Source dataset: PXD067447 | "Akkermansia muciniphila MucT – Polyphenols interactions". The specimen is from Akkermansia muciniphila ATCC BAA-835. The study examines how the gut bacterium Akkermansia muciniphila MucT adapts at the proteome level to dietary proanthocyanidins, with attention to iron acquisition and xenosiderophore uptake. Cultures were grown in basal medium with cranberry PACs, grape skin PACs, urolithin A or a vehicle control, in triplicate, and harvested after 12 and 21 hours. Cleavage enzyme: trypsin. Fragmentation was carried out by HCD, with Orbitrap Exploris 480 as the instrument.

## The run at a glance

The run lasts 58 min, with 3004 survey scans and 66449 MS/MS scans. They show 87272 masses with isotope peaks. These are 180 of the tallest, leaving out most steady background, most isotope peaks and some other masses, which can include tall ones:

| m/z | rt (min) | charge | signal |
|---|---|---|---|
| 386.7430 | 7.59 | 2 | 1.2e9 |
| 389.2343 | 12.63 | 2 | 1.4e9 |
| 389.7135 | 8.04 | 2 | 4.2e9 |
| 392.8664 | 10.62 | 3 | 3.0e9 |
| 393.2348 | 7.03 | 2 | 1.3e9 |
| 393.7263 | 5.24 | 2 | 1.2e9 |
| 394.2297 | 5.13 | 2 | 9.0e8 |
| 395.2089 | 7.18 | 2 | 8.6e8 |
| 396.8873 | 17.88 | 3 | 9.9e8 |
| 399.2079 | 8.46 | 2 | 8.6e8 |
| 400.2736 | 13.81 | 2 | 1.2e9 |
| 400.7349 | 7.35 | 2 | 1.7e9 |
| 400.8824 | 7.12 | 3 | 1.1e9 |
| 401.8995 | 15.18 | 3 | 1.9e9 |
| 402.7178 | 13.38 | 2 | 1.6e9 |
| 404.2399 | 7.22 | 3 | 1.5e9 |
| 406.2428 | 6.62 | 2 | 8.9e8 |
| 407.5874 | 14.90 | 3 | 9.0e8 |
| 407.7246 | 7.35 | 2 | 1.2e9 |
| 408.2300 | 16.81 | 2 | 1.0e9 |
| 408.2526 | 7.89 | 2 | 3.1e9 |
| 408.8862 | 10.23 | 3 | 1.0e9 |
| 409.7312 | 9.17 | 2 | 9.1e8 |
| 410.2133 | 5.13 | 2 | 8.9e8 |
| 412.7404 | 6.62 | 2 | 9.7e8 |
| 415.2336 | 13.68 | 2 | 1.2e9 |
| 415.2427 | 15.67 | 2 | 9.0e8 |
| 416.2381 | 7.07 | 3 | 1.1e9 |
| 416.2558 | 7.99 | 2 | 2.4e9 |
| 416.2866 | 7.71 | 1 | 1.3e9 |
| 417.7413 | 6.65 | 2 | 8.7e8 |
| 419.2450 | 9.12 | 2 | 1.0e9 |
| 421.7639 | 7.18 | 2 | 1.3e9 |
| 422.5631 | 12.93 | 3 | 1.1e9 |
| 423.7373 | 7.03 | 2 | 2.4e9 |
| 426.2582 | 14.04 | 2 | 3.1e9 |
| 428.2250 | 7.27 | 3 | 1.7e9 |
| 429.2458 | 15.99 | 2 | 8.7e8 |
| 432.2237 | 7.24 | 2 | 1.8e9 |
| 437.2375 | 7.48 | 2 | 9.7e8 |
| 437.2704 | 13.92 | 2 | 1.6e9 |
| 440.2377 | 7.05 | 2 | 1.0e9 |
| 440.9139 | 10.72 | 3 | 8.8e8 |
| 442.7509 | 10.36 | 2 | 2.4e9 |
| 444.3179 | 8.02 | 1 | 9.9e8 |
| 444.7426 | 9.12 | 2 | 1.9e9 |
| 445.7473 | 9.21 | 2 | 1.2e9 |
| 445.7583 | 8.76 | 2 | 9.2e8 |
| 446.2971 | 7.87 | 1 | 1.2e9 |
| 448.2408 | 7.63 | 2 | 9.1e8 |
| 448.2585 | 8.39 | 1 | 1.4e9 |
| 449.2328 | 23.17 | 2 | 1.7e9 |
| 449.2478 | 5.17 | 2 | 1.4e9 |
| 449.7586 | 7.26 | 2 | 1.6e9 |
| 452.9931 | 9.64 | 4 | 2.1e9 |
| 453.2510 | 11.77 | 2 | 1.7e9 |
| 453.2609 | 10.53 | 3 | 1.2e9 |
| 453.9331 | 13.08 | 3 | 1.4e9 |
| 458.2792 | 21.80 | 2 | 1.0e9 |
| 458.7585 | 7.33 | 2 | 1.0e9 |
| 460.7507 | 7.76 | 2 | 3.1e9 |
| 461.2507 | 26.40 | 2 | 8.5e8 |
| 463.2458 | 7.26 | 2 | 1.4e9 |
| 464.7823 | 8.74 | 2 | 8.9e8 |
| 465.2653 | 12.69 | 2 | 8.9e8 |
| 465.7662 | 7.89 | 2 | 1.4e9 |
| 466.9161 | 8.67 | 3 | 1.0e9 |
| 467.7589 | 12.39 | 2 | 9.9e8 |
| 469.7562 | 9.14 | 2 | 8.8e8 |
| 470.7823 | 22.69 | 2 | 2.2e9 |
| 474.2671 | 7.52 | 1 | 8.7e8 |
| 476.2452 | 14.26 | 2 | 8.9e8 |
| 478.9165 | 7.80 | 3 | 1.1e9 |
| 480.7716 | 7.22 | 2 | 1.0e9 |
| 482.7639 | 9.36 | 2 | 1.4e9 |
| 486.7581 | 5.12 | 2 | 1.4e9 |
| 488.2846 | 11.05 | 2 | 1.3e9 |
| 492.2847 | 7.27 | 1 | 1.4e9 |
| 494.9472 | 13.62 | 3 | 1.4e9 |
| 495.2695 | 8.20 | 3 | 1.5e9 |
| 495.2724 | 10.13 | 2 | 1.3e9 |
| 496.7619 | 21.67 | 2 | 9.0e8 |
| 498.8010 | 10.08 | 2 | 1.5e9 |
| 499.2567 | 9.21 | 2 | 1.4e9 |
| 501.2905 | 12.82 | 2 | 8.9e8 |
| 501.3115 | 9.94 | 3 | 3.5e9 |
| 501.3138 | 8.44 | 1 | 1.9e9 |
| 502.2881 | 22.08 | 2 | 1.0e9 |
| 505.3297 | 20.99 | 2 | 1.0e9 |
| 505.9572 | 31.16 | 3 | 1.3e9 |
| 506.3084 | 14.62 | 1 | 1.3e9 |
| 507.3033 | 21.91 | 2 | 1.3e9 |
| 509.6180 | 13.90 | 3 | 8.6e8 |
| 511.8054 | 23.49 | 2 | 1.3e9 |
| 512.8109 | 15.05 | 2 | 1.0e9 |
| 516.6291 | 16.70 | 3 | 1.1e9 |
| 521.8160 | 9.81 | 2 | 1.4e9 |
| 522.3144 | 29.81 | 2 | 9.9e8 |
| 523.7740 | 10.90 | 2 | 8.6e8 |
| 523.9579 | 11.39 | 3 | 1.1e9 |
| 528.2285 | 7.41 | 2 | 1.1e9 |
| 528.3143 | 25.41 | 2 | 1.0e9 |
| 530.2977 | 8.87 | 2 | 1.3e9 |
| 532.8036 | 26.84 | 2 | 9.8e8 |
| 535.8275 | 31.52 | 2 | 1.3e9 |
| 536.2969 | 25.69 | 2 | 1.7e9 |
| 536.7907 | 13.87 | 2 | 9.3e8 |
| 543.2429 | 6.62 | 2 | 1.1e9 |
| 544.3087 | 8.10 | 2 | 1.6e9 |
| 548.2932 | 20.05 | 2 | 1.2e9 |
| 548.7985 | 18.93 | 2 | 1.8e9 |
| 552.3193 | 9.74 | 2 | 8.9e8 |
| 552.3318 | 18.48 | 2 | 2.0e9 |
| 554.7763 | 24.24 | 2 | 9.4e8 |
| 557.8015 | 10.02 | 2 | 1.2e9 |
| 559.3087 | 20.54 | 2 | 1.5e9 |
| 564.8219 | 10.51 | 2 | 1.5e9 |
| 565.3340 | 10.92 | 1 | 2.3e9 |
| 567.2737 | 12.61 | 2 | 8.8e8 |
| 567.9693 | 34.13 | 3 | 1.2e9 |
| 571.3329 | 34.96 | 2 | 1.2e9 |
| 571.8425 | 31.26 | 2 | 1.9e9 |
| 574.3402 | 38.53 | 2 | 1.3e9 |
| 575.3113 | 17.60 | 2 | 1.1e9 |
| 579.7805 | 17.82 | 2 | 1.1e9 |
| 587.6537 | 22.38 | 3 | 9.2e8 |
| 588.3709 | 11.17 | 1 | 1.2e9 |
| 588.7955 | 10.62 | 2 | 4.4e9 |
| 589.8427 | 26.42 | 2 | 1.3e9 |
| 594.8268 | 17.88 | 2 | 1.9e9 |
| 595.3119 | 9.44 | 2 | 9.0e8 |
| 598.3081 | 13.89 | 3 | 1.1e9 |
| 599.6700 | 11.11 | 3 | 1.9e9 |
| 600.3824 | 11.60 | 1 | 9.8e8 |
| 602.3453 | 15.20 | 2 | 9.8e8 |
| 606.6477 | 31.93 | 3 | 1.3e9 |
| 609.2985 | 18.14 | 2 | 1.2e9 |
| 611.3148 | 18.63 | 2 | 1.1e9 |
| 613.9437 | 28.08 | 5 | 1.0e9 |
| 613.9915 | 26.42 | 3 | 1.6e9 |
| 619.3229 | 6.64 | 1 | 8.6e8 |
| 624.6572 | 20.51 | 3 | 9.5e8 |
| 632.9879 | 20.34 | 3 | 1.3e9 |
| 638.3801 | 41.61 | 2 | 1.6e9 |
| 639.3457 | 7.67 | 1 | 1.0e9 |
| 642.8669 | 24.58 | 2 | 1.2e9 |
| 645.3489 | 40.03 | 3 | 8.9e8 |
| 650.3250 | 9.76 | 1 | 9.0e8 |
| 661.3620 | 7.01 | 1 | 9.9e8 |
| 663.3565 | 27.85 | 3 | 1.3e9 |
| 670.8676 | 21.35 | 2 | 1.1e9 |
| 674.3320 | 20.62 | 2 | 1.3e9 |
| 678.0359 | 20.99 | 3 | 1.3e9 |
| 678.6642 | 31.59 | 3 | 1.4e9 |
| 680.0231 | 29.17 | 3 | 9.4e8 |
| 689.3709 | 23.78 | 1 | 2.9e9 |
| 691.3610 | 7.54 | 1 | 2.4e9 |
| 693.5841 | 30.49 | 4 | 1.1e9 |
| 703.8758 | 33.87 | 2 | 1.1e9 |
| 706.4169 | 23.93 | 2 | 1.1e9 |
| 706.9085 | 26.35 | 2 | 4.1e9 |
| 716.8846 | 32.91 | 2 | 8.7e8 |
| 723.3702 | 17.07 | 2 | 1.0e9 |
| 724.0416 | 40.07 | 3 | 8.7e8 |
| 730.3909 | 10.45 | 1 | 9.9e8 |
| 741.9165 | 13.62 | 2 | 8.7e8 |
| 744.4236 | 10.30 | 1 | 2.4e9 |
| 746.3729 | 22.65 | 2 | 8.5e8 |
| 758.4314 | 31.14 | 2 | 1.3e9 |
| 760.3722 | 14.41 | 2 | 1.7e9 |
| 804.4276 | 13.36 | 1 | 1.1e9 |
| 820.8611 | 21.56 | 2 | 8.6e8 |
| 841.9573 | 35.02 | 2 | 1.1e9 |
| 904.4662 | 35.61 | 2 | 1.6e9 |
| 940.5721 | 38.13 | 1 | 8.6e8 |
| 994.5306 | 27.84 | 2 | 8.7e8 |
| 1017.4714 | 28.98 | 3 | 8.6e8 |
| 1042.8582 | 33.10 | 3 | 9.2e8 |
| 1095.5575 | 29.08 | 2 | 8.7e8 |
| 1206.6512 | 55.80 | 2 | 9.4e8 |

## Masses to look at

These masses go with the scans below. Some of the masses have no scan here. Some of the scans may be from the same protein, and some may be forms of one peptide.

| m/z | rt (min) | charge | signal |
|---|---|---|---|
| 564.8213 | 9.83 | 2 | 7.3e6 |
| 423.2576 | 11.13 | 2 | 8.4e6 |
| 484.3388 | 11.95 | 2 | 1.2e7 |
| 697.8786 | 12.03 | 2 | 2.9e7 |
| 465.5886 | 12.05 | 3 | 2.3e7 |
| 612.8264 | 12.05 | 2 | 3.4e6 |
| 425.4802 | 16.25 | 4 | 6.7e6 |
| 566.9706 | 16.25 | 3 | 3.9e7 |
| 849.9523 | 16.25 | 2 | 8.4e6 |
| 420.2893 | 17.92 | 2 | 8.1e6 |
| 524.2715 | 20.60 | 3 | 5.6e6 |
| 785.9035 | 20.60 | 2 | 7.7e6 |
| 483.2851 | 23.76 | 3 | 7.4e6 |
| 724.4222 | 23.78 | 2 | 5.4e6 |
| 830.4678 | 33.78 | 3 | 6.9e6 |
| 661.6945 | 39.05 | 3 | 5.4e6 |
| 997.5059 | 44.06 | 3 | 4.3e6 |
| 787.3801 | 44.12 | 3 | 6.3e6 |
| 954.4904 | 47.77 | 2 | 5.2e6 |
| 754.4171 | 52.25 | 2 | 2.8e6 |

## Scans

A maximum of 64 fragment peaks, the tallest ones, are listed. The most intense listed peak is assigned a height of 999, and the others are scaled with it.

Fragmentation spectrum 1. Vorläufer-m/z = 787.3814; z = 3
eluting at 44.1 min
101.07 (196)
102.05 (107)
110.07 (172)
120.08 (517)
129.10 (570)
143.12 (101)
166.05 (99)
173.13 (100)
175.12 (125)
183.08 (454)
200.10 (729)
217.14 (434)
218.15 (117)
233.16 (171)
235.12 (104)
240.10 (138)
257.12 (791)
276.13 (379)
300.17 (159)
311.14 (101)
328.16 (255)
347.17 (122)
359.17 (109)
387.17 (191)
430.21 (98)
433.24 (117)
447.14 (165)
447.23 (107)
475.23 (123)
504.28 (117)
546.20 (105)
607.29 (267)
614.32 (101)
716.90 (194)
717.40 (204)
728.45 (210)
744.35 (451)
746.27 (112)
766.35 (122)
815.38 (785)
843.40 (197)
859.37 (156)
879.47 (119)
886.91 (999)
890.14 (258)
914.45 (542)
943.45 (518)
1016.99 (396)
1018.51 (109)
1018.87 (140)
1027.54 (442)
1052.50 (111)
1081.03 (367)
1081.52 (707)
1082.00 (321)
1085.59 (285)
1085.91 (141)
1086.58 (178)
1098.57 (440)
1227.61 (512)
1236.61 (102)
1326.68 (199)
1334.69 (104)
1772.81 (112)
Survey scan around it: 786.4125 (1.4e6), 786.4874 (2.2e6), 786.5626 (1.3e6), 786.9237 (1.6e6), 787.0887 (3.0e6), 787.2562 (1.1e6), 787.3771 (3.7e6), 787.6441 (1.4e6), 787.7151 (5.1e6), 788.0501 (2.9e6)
Best candidate: AQGAFISDDEVEALVAHCASQAK
Reliability: 99%
Interpreted peaks: 218.15 = y2, 433.24 = y4, 504.28 = y5, 607.29 = y6, 744.35 = y7, 815.38 = y8, 914.45 = y9, 1027.54 = y10, 1098.57 = y11, 1227.61 = y12, 614.32 = y12²⁺, 1326.68 = y13, 843.40 = y16²⁺, 1772.81 = y17, 886.91 = y17²⁺, 943.45 = y18²⁺, 1016.99 = y19²⁺, 1052.50 = y20²⁺, 1081.03 = y21²⁺, 200.10 = b2, 257.12 = b3, 328.16 = b4, 475.23 = b5, 129.10 = y1-H2O, 183.08 = b2-NH3, 240.10 = b3-NH3, 311.14 = b4-NH3, 300.17 = a4, 447.23 = a5, 276.13 = int(GAF), 101.07 = imm. Q, 102.05 = imm. E, 110.07 = imm. H, 120.08 = imm. F

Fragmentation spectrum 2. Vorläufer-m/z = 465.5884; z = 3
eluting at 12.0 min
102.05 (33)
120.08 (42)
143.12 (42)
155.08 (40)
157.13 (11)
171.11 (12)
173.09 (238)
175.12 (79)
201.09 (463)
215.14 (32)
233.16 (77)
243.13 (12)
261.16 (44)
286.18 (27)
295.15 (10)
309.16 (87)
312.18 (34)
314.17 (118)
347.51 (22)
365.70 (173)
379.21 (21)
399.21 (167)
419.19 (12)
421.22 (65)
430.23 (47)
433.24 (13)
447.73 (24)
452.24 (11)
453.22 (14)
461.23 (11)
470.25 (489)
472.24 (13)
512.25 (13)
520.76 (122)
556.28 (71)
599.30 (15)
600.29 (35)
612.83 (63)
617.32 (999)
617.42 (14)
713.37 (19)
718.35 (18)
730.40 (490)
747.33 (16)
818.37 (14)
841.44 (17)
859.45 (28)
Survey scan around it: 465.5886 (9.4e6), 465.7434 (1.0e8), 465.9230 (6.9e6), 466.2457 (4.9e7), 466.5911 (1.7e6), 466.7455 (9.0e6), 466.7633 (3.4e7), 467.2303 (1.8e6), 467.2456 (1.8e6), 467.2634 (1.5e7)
Best candidate: GIIAPADNTNRPR
Reliability: 90%
Interpreted peaks: 175.12 = y1, 379.21 = y6²⁺, 472.24 = y8²⁺, 520.76 = y9²⁺, 556.28 = y10²⁺, 612.83 = y11²⁺, 171.11 = b2, 512.25 = y9-NH3²⁺, 143.12 = a2
Probably mixed in: AEIFASHR, 2+, precursor 465.74. Ions: 201.09 = b2, 312.18 = y2, 314.17 = b3, 399.21 = y3, 470.25 = y4, 617.32 = y5, 730.40 = y6, 859.45 = y7

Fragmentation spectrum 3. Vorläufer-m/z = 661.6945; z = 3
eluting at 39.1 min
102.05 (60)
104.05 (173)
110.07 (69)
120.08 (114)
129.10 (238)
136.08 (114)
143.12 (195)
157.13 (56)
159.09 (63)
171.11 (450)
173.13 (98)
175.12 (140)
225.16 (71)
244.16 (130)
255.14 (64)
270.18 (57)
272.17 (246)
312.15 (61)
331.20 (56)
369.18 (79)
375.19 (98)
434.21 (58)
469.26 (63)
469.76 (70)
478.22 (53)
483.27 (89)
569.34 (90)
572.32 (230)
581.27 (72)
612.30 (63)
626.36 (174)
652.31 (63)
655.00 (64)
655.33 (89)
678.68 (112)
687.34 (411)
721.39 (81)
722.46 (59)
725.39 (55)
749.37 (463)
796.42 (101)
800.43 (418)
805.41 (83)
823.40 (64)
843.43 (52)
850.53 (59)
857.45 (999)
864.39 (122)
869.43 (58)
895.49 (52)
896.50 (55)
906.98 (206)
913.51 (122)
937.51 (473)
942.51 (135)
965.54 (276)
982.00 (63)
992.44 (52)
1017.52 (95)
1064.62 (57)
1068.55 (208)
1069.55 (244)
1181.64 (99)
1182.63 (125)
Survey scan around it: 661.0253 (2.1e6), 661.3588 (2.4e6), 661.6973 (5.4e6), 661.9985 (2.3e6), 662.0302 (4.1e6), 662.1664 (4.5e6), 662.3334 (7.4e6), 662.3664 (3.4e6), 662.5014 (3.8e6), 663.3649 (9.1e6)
Best candidate: VAVPLRELLQDPAFCSPK
Reliability: 99%
Interpreted peaks: 244.16 = y2, 331.20 = y3, 434.21 = y4, 581.27 = y5, 652.31 = y6, 749.37 = y7, 375.19 = y7²⁺, 864.39 = y8, 992.44 = y9, 857.45 = y15²⁺, 906.98 = y16²⁺, 942.51 = y17²⁺, 171.11 = b2, 270.18 = b3, 129.10 = y1-H2O, 800.43 = y14-NH3²⁺, 143.12 = a2, 102.05 = imm. E, 120.08 = imm. F
Probably mixed in: RGIEIGPVDMLIDSNVPR, 3+, precursor 661.02. Ions: 175.12 = y1, 272.17 = y2, 569.34 = b5, 572.32 = y5, 626.36 = b6, 687.34 = y6, 913.51 = y8, 937.51 = b9, 1068.55 = b10, 1181.64 = b11

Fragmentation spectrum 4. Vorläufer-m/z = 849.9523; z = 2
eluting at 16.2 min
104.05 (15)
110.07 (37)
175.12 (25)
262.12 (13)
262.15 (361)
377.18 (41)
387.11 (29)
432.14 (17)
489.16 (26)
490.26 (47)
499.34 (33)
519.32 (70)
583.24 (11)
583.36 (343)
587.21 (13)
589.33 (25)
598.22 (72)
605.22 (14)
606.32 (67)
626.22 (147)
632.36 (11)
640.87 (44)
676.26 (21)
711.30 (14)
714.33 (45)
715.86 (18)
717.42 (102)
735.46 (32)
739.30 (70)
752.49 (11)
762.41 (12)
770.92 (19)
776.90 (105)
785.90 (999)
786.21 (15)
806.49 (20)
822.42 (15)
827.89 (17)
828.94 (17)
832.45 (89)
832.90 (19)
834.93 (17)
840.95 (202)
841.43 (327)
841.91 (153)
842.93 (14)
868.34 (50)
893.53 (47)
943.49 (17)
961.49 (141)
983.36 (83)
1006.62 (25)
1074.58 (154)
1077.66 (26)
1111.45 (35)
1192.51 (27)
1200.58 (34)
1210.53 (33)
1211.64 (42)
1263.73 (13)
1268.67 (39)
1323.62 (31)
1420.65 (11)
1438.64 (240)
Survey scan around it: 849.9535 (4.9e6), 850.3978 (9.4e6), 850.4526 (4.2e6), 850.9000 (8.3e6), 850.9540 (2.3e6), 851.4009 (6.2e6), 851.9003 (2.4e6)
Best candidate: ASMEDAALSAPRPVRK
Reliability: 99%
Interpreted peaks: 499.34 = y4, 752.49 = y6, 583.36 = y11²⁺, 640.87 = y12²⁺, 770.92 = y14²⁺, 605.22 = b6, 676.26 = b7, 1200.58 = b12, 776.90 = b15²⁺, 735.46 = y6-NH3, 806.49 = y7-NH3, 893.53 = y8-NH3, 1006.62 = y9-NH3, 1077.66 = y10-NH3, 1263.73 = y12-NH3, 632.36 = y12-NH3²⁺, 762.41 = y14-NH3²⁺, 587.21 = b6-H2O, 840.95 = parent-H2O²⁺, 841.43 = parent-NH3²⁺, 104.05 = imm. M

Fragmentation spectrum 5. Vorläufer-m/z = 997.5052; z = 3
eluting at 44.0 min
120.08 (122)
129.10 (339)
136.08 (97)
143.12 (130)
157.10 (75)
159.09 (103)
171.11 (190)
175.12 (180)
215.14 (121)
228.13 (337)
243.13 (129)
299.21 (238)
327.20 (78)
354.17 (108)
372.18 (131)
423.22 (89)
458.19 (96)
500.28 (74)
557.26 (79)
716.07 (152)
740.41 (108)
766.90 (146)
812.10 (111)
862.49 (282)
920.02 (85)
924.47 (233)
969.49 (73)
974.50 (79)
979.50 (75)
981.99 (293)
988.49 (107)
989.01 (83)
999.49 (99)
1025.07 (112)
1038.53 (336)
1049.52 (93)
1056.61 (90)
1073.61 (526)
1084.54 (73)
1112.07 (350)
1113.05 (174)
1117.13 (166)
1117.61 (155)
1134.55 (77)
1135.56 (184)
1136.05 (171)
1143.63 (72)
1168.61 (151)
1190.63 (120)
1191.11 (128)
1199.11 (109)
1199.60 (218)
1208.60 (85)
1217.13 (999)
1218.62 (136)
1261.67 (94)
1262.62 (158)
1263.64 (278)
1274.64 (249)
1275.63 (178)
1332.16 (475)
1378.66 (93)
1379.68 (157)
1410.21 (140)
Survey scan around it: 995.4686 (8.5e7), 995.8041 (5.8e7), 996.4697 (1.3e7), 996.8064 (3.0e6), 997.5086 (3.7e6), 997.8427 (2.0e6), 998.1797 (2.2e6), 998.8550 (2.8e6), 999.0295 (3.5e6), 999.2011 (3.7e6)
Best candidate: VAGVDDPLFLDSLDIYRTSFPVHEQR at M+1
Reliability: 99%
Interpreted peaks: 175.12 = y1, 766.90 = y12²⁺, 924.47 = y15²⁺, 981.99 = y16²⁺, 1038.53 = y17²⁺, 1112.07 = y18²⁺, 1168.61 = y19²⁺, 1217.13 = y20²⁺, 1274.64 = y21²⁺, 1332.16 = y22²⁺, 1410.21 = y24²⁺, 171.11 = b2, 228.13 = b3, 327.20 = b4, 557.26 = b6, 143.12 = a2, 299.21 = a4, 129.10 = int(GV-CO), 157.10 = int(GV), 120.08 = imm. F, 136.08 = imm. Y

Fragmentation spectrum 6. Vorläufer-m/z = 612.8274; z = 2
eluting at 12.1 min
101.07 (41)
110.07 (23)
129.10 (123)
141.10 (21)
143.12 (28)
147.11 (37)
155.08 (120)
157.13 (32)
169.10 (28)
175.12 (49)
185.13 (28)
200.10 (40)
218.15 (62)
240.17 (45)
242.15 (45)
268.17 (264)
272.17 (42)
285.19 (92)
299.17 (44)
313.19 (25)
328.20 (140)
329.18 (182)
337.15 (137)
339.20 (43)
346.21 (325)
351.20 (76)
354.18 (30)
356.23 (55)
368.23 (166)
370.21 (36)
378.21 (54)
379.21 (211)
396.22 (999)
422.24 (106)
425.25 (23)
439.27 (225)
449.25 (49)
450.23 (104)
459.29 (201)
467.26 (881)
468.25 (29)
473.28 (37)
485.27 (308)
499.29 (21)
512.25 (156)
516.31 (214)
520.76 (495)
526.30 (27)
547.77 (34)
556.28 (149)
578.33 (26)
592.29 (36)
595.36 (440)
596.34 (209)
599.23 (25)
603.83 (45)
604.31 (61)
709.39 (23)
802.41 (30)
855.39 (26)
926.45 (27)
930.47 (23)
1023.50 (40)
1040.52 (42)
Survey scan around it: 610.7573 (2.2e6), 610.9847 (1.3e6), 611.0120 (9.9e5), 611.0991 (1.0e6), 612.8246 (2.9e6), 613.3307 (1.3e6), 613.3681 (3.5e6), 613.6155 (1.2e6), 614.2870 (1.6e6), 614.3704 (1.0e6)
Compared with scan 2, this peptide measures about 170.10 Da lighter. The two peak together, so the shorter may have broken off the longer in the ion source. The peaks in common include that scan's y1, y6²⁺, y9²⁺ and y10²⁺.
Best candidate: IAPADNTNRPR
Reliability: 99%
Interpreted peaks: 175.12 = y1, 272.17 = y2, 379.21 = y6²⁺, 1040.52 = y9, 520.76 = y9²⁺, 556.28 = y10²⁺, 185.13 = b2, 468.25 = b5, 926.45 = y8-NH3, 1023.50 = y9-NH3, 512.25 = y9-NH3²⁺, 547.77 = y10-NH3²⁺, 450.23 = b5-H2O, 157.13 = a2, 604.31 = parent-NH3²⁺

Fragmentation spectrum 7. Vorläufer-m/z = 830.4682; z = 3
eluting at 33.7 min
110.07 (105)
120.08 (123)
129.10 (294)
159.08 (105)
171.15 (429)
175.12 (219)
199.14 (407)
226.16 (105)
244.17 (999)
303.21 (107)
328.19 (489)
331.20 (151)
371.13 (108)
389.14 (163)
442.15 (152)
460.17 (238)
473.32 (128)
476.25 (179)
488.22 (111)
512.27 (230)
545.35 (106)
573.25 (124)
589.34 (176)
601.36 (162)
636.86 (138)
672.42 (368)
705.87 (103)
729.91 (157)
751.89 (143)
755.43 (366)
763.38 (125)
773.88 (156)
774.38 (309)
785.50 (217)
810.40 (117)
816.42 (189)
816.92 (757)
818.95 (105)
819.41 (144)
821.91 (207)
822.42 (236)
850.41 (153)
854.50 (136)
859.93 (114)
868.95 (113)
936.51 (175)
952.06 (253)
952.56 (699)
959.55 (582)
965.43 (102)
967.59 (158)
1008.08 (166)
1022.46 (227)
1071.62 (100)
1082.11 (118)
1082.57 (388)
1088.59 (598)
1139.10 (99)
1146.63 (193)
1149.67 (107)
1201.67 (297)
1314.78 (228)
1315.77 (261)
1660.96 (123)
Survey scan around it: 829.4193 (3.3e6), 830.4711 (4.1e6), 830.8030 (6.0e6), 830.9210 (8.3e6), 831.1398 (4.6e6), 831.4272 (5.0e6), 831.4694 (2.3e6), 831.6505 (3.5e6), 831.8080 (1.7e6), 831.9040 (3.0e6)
Best candidate: VVEMQPYSKLPHLIVPVVTDPK
Reliability: 90%
Interpreted peaks: 244.17 = y2, 755.43 = y7, 854.50 = y8, 967.59 = y9, 1314.78 = y12, 952.06 = y17²⁺, 199.14 = b2, 328.19 = b3, 129.10 = y1-H2O, 226.16 = y2-H2O, 171.15 = a2, 476.25 = int(PYSK), 488.22 = int(VEMQ), 512.27 = int(PVVTD), 589.34 = int(PYSKL), 110.07 = imm. H, 1315.77 = y12 iso1
Probably mixed in: IAEAEHEKGNPFQVSVFTGASTGDSCDGILSR, 4+, precursor 831.40. Ions: 175.12 = y1, 763.38 = y7, 850.41 = y8, 965.43 = y9, 1022.46 = y10

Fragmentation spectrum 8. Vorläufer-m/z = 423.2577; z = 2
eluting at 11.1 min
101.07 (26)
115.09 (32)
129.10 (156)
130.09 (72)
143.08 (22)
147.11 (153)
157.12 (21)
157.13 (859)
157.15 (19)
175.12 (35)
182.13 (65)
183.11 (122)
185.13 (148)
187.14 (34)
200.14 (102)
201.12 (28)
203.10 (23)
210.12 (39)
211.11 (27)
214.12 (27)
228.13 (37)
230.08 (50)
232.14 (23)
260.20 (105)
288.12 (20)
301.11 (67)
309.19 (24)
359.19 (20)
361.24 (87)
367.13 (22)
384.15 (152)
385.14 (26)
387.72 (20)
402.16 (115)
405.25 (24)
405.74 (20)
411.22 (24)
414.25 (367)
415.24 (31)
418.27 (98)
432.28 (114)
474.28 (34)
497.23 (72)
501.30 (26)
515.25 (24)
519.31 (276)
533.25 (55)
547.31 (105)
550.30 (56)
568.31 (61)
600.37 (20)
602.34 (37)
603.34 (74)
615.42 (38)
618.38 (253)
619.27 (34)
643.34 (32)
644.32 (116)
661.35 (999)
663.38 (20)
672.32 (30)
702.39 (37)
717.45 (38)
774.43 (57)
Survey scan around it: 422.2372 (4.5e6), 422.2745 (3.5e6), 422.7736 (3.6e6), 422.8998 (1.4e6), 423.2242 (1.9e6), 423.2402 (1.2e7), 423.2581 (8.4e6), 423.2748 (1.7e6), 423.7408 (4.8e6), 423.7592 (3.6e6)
Best candidate: QVVTGTIK
Reliability: 99%
Interpreted peaks: 147.11 = y1, 260.20 = y2, 361.24 = y3, 418.27 = y4, 519.31 = y5, 618.38 = y6, 717.45 = y7, 228.13 = b2, 129.10 = y1-H2O, 130.09 = y1-NH3, 201.12 = y4-NH3²⁺, 501.30 = y5-H2O, 600.37 = y6-H2O, 210.12 = b2-H2O, 211.11 = b2-NH3, 309.19 = b3-H2O, 411.22 = b4-NH3, 568.31 = b6-H2O, 101.07 = a1, 200.14 = a2, 414.25 = parent-H2O²⁺, 359.19 = int(VTGT)

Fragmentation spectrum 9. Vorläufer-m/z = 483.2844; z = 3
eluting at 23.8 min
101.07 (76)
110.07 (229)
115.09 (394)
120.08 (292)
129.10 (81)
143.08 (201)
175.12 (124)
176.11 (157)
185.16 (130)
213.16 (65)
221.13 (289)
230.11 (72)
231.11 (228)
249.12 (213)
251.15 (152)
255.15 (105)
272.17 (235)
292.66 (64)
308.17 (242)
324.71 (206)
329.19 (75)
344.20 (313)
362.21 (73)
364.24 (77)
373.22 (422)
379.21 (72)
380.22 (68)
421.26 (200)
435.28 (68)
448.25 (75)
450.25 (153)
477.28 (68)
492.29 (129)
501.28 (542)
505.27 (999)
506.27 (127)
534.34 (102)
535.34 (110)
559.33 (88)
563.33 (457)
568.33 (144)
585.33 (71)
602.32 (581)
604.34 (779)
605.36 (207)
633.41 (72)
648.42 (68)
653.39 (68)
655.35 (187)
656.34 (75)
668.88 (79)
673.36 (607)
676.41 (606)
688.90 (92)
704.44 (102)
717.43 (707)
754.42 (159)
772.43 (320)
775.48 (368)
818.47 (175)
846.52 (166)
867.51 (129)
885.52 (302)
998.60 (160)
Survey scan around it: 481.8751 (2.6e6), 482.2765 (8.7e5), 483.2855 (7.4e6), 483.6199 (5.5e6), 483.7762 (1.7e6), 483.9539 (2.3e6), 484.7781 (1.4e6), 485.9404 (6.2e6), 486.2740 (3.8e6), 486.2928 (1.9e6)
Best candidate: AAGIHLIVATQTPR
Reliability: 99%
Interpreted peaks: 175.12 = y1, 272.17 = y2, 373.22 = y3, 501.28 = y4, 602.32 = y5, 673.36 = y6, 772.43 = y7, 885.52 = y8, 998.60 = y9, 568.33 = y10²⁺, 653.39 = y12²⁺, 688.90 = y13²⁺, 143.08 = b2, 450.25 = b5, 563.33 = b6, 676.41 = b7, 775.48 = b8, 846.52 = b9, 255.15 = y2-NH3, 292.66 = y5-H2O²⁺, 655.35 = y6-H2O, 754.42 = y7-H2O, 867.51 = y8-H2O, 559.33 = y10-H2O²⁺, 115.09 = a2, 535.34 = a6, 648.42 = a7, 477.28 = parent-H2O³⁺, 185.16 = int(IV-CO), 213.16 = int(IV), 230.11 = int(TQ), 251.15 = int(IH), 308.17 = int(GIH), 364.24 = int(IHL), 379.21 = int(AGIH), 421.26 = int(GIHL), 101.07 = imm. Q, 110.07 = imm. H
Probably mixed in: FTLVGATTR, 2+, precursor 483.27. Ions: 249.12 = b2, 362.21 = b3, 448.25 = y4, 505.27 = y5, 604.34 = y6, 717.43 = y7, 818.47 = y8

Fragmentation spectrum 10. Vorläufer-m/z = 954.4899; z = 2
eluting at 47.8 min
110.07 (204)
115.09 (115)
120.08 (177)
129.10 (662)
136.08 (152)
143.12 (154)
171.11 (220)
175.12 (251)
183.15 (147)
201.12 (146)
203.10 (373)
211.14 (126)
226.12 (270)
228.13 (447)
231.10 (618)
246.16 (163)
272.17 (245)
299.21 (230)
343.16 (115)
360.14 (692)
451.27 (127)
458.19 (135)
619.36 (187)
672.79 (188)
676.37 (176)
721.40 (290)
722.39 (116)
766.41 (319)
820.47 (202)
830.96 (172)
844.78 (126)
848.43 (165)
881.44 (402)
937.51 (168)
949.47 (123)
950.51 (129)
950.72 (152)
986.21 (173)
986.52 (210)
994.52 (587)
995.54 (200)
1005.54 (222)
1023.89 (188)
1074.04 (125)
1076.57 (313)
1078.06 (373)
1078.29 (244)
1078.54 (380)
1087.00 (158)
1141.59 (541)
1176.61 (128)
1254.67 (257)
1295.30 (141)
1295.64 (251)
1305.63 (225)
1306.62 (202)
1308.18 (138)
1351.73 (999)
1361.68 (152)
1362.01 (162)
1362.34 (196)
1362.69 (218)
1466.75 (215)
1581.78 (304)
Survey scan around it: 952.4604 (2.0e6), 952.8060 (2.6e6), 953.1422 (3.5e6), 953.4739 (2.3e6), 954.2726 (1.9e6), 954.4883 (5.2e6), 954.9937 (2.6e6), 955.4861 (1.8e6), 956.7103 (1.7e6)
Best candidate: VAGVDDPLFLDSLDIYR
Reliability: 99%
Interpreted peaks: 175.12 = y1, 451.27 = y3, 766.41 = y6, 881.44 = y7, 994.52 = y8, 1141.59 = y9, 1254.67 = y10, 1351.73 = y11, 676.37 = y11²⁺, 1466.75 = y12, 1581.78 = y13, 171.11 = b2, 228.13 = b3, 143.12 = a2, 343.16 = int(AGVD), 120.08 = imm. F, 136.08 = imm. Y

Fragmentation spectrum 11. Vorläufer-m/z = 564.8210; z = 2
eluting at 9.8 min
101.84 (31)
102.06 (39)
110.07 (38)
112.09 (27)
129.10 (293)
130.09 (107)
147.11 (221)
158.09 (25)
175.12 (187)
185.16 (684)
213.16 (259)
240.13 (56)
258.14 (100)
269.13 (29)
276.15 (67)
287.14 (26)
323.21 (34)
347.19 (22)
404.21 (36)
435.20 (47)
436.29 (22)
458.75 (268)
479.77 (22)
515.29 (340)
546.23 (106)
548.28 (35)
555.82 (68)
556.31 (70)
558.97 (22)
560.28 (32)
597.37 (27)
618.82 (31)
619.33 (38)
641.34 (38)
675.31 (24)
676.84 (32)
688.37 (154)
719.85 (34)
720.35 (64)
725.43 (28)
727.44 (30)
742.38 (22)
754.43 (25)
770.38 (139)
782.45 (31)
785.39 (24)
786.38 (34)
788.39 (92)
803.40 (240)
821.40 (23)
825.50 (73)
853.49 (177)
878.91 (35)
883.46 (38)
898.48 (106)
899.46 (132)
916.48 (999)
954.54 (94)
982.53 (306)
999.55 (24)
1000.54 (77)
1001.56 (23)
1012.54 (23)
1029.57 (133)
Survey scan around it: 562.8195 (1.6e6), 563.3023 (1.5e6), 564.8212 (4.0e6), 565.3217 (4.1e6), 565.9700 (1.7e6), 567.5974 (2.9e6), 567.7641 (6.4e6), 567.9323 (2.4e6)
Best candidate: VILDRQGAEK
Reliability: 99%
Interpreted peaks: 147.11 = y1, 276.15 = y2, 347.19 = y3, 404.21 = y4, 688.37 = y6, 803.40 = y7, 916.48 = y8, 458.75 = y8²⁺, 1029.57 = y9, 515.29 = y9²⁺, 213.16 = b2, 597.37 = b5, 725.43 = b6, 782.45 = b7, 853.49 = b8, 982.53 = b9, 129.10 = y1-H2O, 130.09 = y1-NH3, 258.14 = y2-H2O, 785.39 = y7-H2O, 786.38 = y7-NH3, 898.48 = y8-H2O, 899.46 = y8-NH3, 1012.54 = y9-NH3, 185.16 = a2, 825.50 = a8, 954.54 = a9, 555.82 = parent-H2O²⁺, 102.06 = imm. E, 112.09 = imm. R-NH3

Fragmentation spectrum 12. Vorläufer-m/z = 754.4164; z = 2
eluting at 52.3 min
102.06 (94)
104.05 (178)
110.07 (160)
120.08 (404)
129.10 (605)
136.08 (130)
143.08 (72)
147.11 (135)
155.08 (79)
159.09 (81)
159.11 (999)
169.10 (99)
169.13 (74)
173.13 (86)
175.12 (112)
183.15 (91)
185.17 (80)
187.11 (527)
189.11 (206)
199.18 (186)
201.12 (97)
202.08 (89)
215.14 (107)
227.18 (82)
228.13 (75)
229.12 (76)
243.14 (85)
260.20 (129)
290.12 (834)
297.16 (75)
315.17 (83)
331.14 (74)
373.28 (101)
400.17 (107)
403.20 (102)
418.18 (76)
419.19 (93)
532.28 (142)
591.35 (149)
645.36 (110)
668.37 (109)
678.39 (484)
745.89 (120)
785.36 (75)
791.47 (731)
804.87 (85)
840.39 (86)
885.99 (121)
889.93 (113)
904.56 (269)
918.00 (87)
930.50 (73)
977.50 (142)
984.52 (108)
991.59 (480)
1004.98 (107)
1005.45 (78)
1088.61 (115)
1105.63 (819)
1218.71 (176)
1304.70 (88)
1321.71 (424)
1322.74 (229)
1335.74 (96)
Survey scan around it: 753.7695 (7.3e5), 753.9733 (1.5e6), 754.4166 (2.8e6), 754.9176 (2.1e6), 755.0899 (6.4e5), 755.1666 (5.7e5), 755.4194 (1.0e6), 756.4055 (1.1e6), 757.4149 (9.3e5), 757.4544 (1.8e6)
Best candidate: SVCINSIISSMLLK
Reliability: 99%
Interpreted peaks: 147.11 = y1, 260.20 = y2, 373.28 = y3, 591.35 = y5, 678.39 = y6, 791.47 = y7, 904.56 = y8, 991.59 = y9, 1105.63 = y10, 1218.71 = y11, 1321.71 = y12, 187.11 = b2, 290.12 = b3, 403.20 = b4, 129.10 = y1-H2O, 1088.61 = y10-NH3, 1304.70 = y12-NH3, 169.10 = b2-H2O, 159.11 = a2, 173.13 = int(SI-CO), 199.18 = int(II-CO), 201.12 = int(SI), 227.18 = int(II), 228.13 = int(IN), 297.16 = int(INS-H2O), 315.17 = int(INS), 331.14 = int(CIN), 418.18 = int(CINS), 419.19 = int(ISSM), 104.05 = imm. M

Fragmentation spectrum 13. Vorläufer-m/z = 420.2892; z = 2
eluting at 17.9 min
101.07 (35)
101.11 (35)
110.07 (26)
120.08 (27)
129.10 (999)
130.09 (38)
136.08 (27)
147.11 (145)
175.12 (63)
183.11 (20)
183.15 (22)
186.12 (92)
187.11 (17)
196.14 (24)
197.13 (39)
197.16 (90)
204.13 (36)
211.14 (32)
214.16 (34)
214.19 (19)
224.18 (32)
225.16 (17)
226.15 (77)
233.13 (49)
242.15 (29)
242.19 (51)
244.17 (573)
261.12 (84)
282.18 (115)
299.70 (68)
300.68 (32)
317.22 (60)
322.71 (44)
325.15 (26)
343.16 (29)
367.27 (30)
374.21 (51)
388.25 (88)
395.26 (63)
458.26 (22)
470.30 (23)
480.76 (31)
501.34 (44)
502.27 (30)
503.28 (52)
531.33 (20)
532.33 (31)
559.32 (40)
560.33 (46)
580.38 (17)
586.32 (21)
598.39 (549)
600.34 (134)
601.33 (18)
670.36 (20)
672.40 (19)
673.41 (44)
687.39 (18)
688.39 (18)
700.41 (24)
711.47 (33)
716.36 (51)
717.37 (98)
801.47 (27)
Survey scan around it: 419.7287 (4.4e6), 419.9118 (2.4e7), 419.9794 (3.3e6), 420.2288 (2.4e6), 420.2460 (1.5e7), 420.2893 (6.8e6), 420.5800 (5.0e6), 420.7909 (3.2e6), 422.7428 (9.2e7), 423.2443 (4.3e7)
Best candidate: KIPLALGK
Reliability: 99%
Interpreted peaks: 147.11 = y1, 204.13 = y2, 317.22 = y3, 388.25 = y4, 501.34 = y5, 598.39 = y6, 299.70 = y6²⁺, 711.47 = y7, 242.19 = b2, 129.10 = y1-H2O, 130.09 = y1-NH3, 186.12 = y2-H2O, 187.11 = y2-NH3, 224.18 = b2-H2O, 225.16 = b2-NH3, 101.11 = a1, 214.19 = a2, 242.15 = int(ALG), 282.18 = int(PLA), 395.26 = int(IPLA)

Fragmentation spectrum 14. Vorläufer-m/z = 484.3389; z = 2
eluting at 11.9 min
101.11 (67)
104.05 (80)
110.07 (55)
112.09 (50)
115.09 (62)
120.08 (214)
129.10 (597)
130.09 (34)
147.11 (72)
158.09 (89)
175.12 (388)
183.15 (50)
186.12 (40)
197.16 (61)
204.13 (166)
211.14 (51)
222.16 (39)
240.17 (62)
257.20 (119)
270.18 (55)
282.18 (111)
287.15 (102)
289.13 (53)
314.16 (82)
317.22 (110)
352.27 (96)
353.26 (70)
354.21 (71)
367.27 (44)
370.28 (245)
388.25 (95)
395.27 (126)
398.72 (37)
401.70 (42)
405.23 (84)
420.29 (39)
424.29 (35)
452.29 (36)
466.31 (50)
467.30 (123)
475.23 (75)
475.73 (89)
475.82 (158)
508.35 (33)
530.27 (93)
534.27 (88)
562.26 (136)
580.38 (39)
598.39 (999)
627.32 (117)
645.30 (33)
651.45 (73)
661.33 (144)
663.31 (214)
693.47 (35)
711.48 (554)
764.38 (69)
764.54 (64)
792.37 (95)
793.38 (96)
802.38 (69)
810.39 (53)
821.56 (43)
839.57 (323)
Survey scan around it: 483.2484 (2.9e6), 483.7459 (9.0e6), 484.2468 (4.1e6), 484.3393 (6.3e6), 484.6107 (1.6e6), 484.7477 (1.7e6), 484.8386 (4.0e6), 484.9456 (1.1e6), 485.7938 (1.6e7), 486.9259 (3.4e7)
Compared with scan 13, this peptide measures about 128.10 Da heavier. Recurring here: that scan's y1, y2, y3, y4, y6 and y7. Shifted by that mass: that scan's b2 to 370.28 (b3 here).
Best candidate: KKIPLALGK
Reliability: 99%
Interpreted peaks: 147.11 = y1, 204.13 = y2, 317.22 = y3, 388.25 = y4, 598.39 = y6, 711.48 = y7, 839.57 = y8, 420.29 = y8²⁺, 257.20 = b2, 370.28 = b3, 651.45 = b6, 764.54 = b7, 821.56 = b8, 129.10 = y1-H2O, 130.09 = y1-NH3, 186.12 = y2-H2O, 240.17 = b2-NH3, 352.27 = b3-H2O, 353.26 = b3-NH3, 101.11 = a1, 475.82 = parent-NH3²⁺, 183.15 = int(IP-CO), 211.14 = int(IP), 282.18 = int(PLA), 395.27 = int(IPLA), 452.29 = int(PLALG)

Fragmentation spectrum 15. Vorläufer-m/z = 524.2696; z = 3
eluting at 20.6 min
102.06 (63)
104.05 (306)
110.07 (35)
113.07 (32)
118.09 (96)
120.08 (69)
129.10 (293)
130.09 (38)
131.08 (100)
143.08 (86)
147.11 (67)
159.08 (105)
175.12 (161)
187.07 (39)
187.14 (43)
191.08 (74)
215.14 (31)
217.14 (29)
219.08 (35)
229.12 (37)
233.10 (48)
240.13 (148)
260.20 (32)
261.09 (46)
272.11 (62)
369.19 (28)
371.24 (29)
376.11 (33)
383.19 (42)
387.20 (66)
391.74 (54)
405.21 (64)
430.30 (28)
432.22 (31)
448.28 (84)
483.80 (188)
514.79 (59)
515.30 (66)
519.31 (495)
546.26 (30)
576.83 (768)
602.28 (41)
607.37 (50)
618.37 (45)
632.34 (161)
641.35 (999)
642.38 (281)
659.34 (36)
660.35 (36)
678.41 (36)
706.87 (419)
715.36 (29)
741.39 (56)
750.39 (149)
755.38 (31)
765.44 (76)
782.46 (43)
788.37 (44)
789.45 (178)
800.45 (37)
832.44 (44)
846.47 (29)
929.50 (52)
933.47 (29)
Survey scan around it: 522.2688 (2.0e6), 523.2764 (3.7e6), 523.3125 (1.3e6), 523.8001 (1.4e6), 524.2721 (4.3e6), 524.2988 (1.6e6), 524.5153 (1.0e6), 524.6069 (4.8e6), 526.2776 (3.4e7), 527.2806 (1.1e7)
Relative to scan 4, this peptide measures about 128.10 Da lighter. Moved by the same mass, divided by the ion's charge: that scan's y4 to 371.24 (y3 here), y11²⁺ to 519.31 (y10²⁺ here), y12²⁺ to 576.83 (y11²⁺ here), y14²⁺ to 706.87 (y13²⁺ here).
Best candidate: ASMEDAALSAPRPVR
Reliability: 90%
Interpreted peaks: 175.12 = y1, 371.24 = y3, 782.46 = y7, 391.74 = y7²⁺, 448.28 = y8²⁺, 483.80 = y9²⁺, 519.31 = y10²⁺, 576.83 = y11²⁺, 641.35 = y12²⁺, 706.87 = y13²⁺, 750.39 = y14²⁺, 159.08 = b2, 607.37 = y5-NH3, 765.44 = y7-NH3, 632.34 = y12-H2O²⁺, 741.39 = y14-H2O²⁺, 272.11 = b3-H2O, 131.08 = a2, 143.08 = int(AA), 187.07 = int(DA), 191.08 = int(SM-CO), 219.08 = int(SM), 233.10 = int(ME-CO), 261.09 = int(ME), 376.11 = int(MED), 102.06 = imm. E, 104.05 = imm. M

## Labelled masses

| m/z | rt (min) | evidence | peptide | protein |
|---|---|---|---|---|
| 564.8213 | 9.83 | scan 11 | VILDRQGAEK | Cell divisionFtsK/SpoIIIE (B2UPB4) |
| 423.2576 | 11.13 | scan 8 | QVVTGTIK | Cell divisionFtsK/SpoIIIE (B2UPB4) |
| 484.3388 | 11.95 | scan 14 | KKIPLALGK | Cell divisionFtsK/SpoIIIE (B2UPB4) |
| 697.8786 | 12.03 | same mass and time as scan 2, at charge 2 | GIIAPADNTNRPR | Cell divisionFtsK/SpoIIIE (B2UPB4) |
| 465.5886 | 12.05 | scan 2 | GIIAPADNTNRPR | Cell divisionFtsK/SpoIIIE (B2UPB4) |
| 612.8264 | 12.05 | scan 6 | IAPADNTNRPR | Cell divisionFtsK/SpoIIIE (B2UPB4) |
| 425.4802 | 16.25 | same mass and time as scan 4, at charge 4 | ASMEDAALSAPRPVRK | Cell divisionFtsK/SpoIIIE (B2UPB4) |
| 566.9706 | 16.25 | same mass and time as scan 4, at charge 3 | ASMEDAALSAPRPVRK | Cell divisionFtsK/SpoIIIE (B2UPB4) |
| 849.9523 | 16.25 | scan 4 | ASMEDAALSAPRPVRK | Cell divisionFtsK/SpoIIIE (B2UPB4) |
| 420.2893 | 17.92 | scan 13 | KIPLALGK | Cell divisionFtsK/SpoIIIE (B2UPB4) |
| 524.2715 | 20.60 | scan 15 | ASMEDAALSAPRPVR | Cell divisionFtsK/SpoIIIE (B2UPB4) |
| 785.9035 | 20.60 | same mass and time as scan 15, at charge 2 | ASMEDAALSAPRPVR | Cell divisionFtsK/SpoIIIE (B2UPB4) |
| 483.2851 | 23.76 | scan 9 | AAGIHLIVATQTPR | Cell divisionFtsK/SpoIIIE (B2UPB4) |
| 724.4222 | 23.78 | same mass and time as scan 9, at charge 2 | AAGIHLIVATQTPR | Cell divisionFtsK/SpoIIIE (B2UPB4) |
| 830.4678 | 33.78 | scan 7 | VVEMQPYSKLPHLIVPVVTDPK | Cell divisionFtsK/SpoIIIE (B2UPB4) |
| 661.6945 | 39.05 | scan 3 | VAVPLRELLQDPAFCSPK | Cell divisionFtsK/SpoIIIE (B2UPB4) |
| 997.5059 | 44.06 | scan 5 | VAGVDDPLFLDSLDIYRTSFPVHEQR at M+1 | GCN5-related N-acetyltransferase (B2URL1) |
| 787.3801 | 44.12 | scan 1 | AQGAFISDDEVEALVAHCASQAK | Cell divisionFtsK/SpoIIIE (B2UPB4) |
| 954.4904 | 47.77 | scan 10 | VAGVDDPLFLDSLDIYR | GCN5-related N-acetyltransferase (B2URL1) |
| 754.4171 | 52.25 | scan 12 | SVCINSIISSMLLK | Cell divisionFtsK/SpoIIIE (B2UPB4) |

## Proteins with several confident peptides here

- Scans 1, 2, 3, 4, 6, 7, 8, 9, 11, 12, 13, 14 and 15: 13 peptides of Cell divisionFtsK/SpoIIIE (Amuc_2076, B2UPB4). These scans cover residues 204-219, 412-438, 466-479, 494-515, 638-651, 653-660, 679-688, 708-730 and 801-813 of its 818 residues.
- Scans 5 and 10: 2 peptides of GCN5-related N-acetyltransferase (Amuc_1271, B2URL1). These scans cover residues 11-36 of its 181 residues.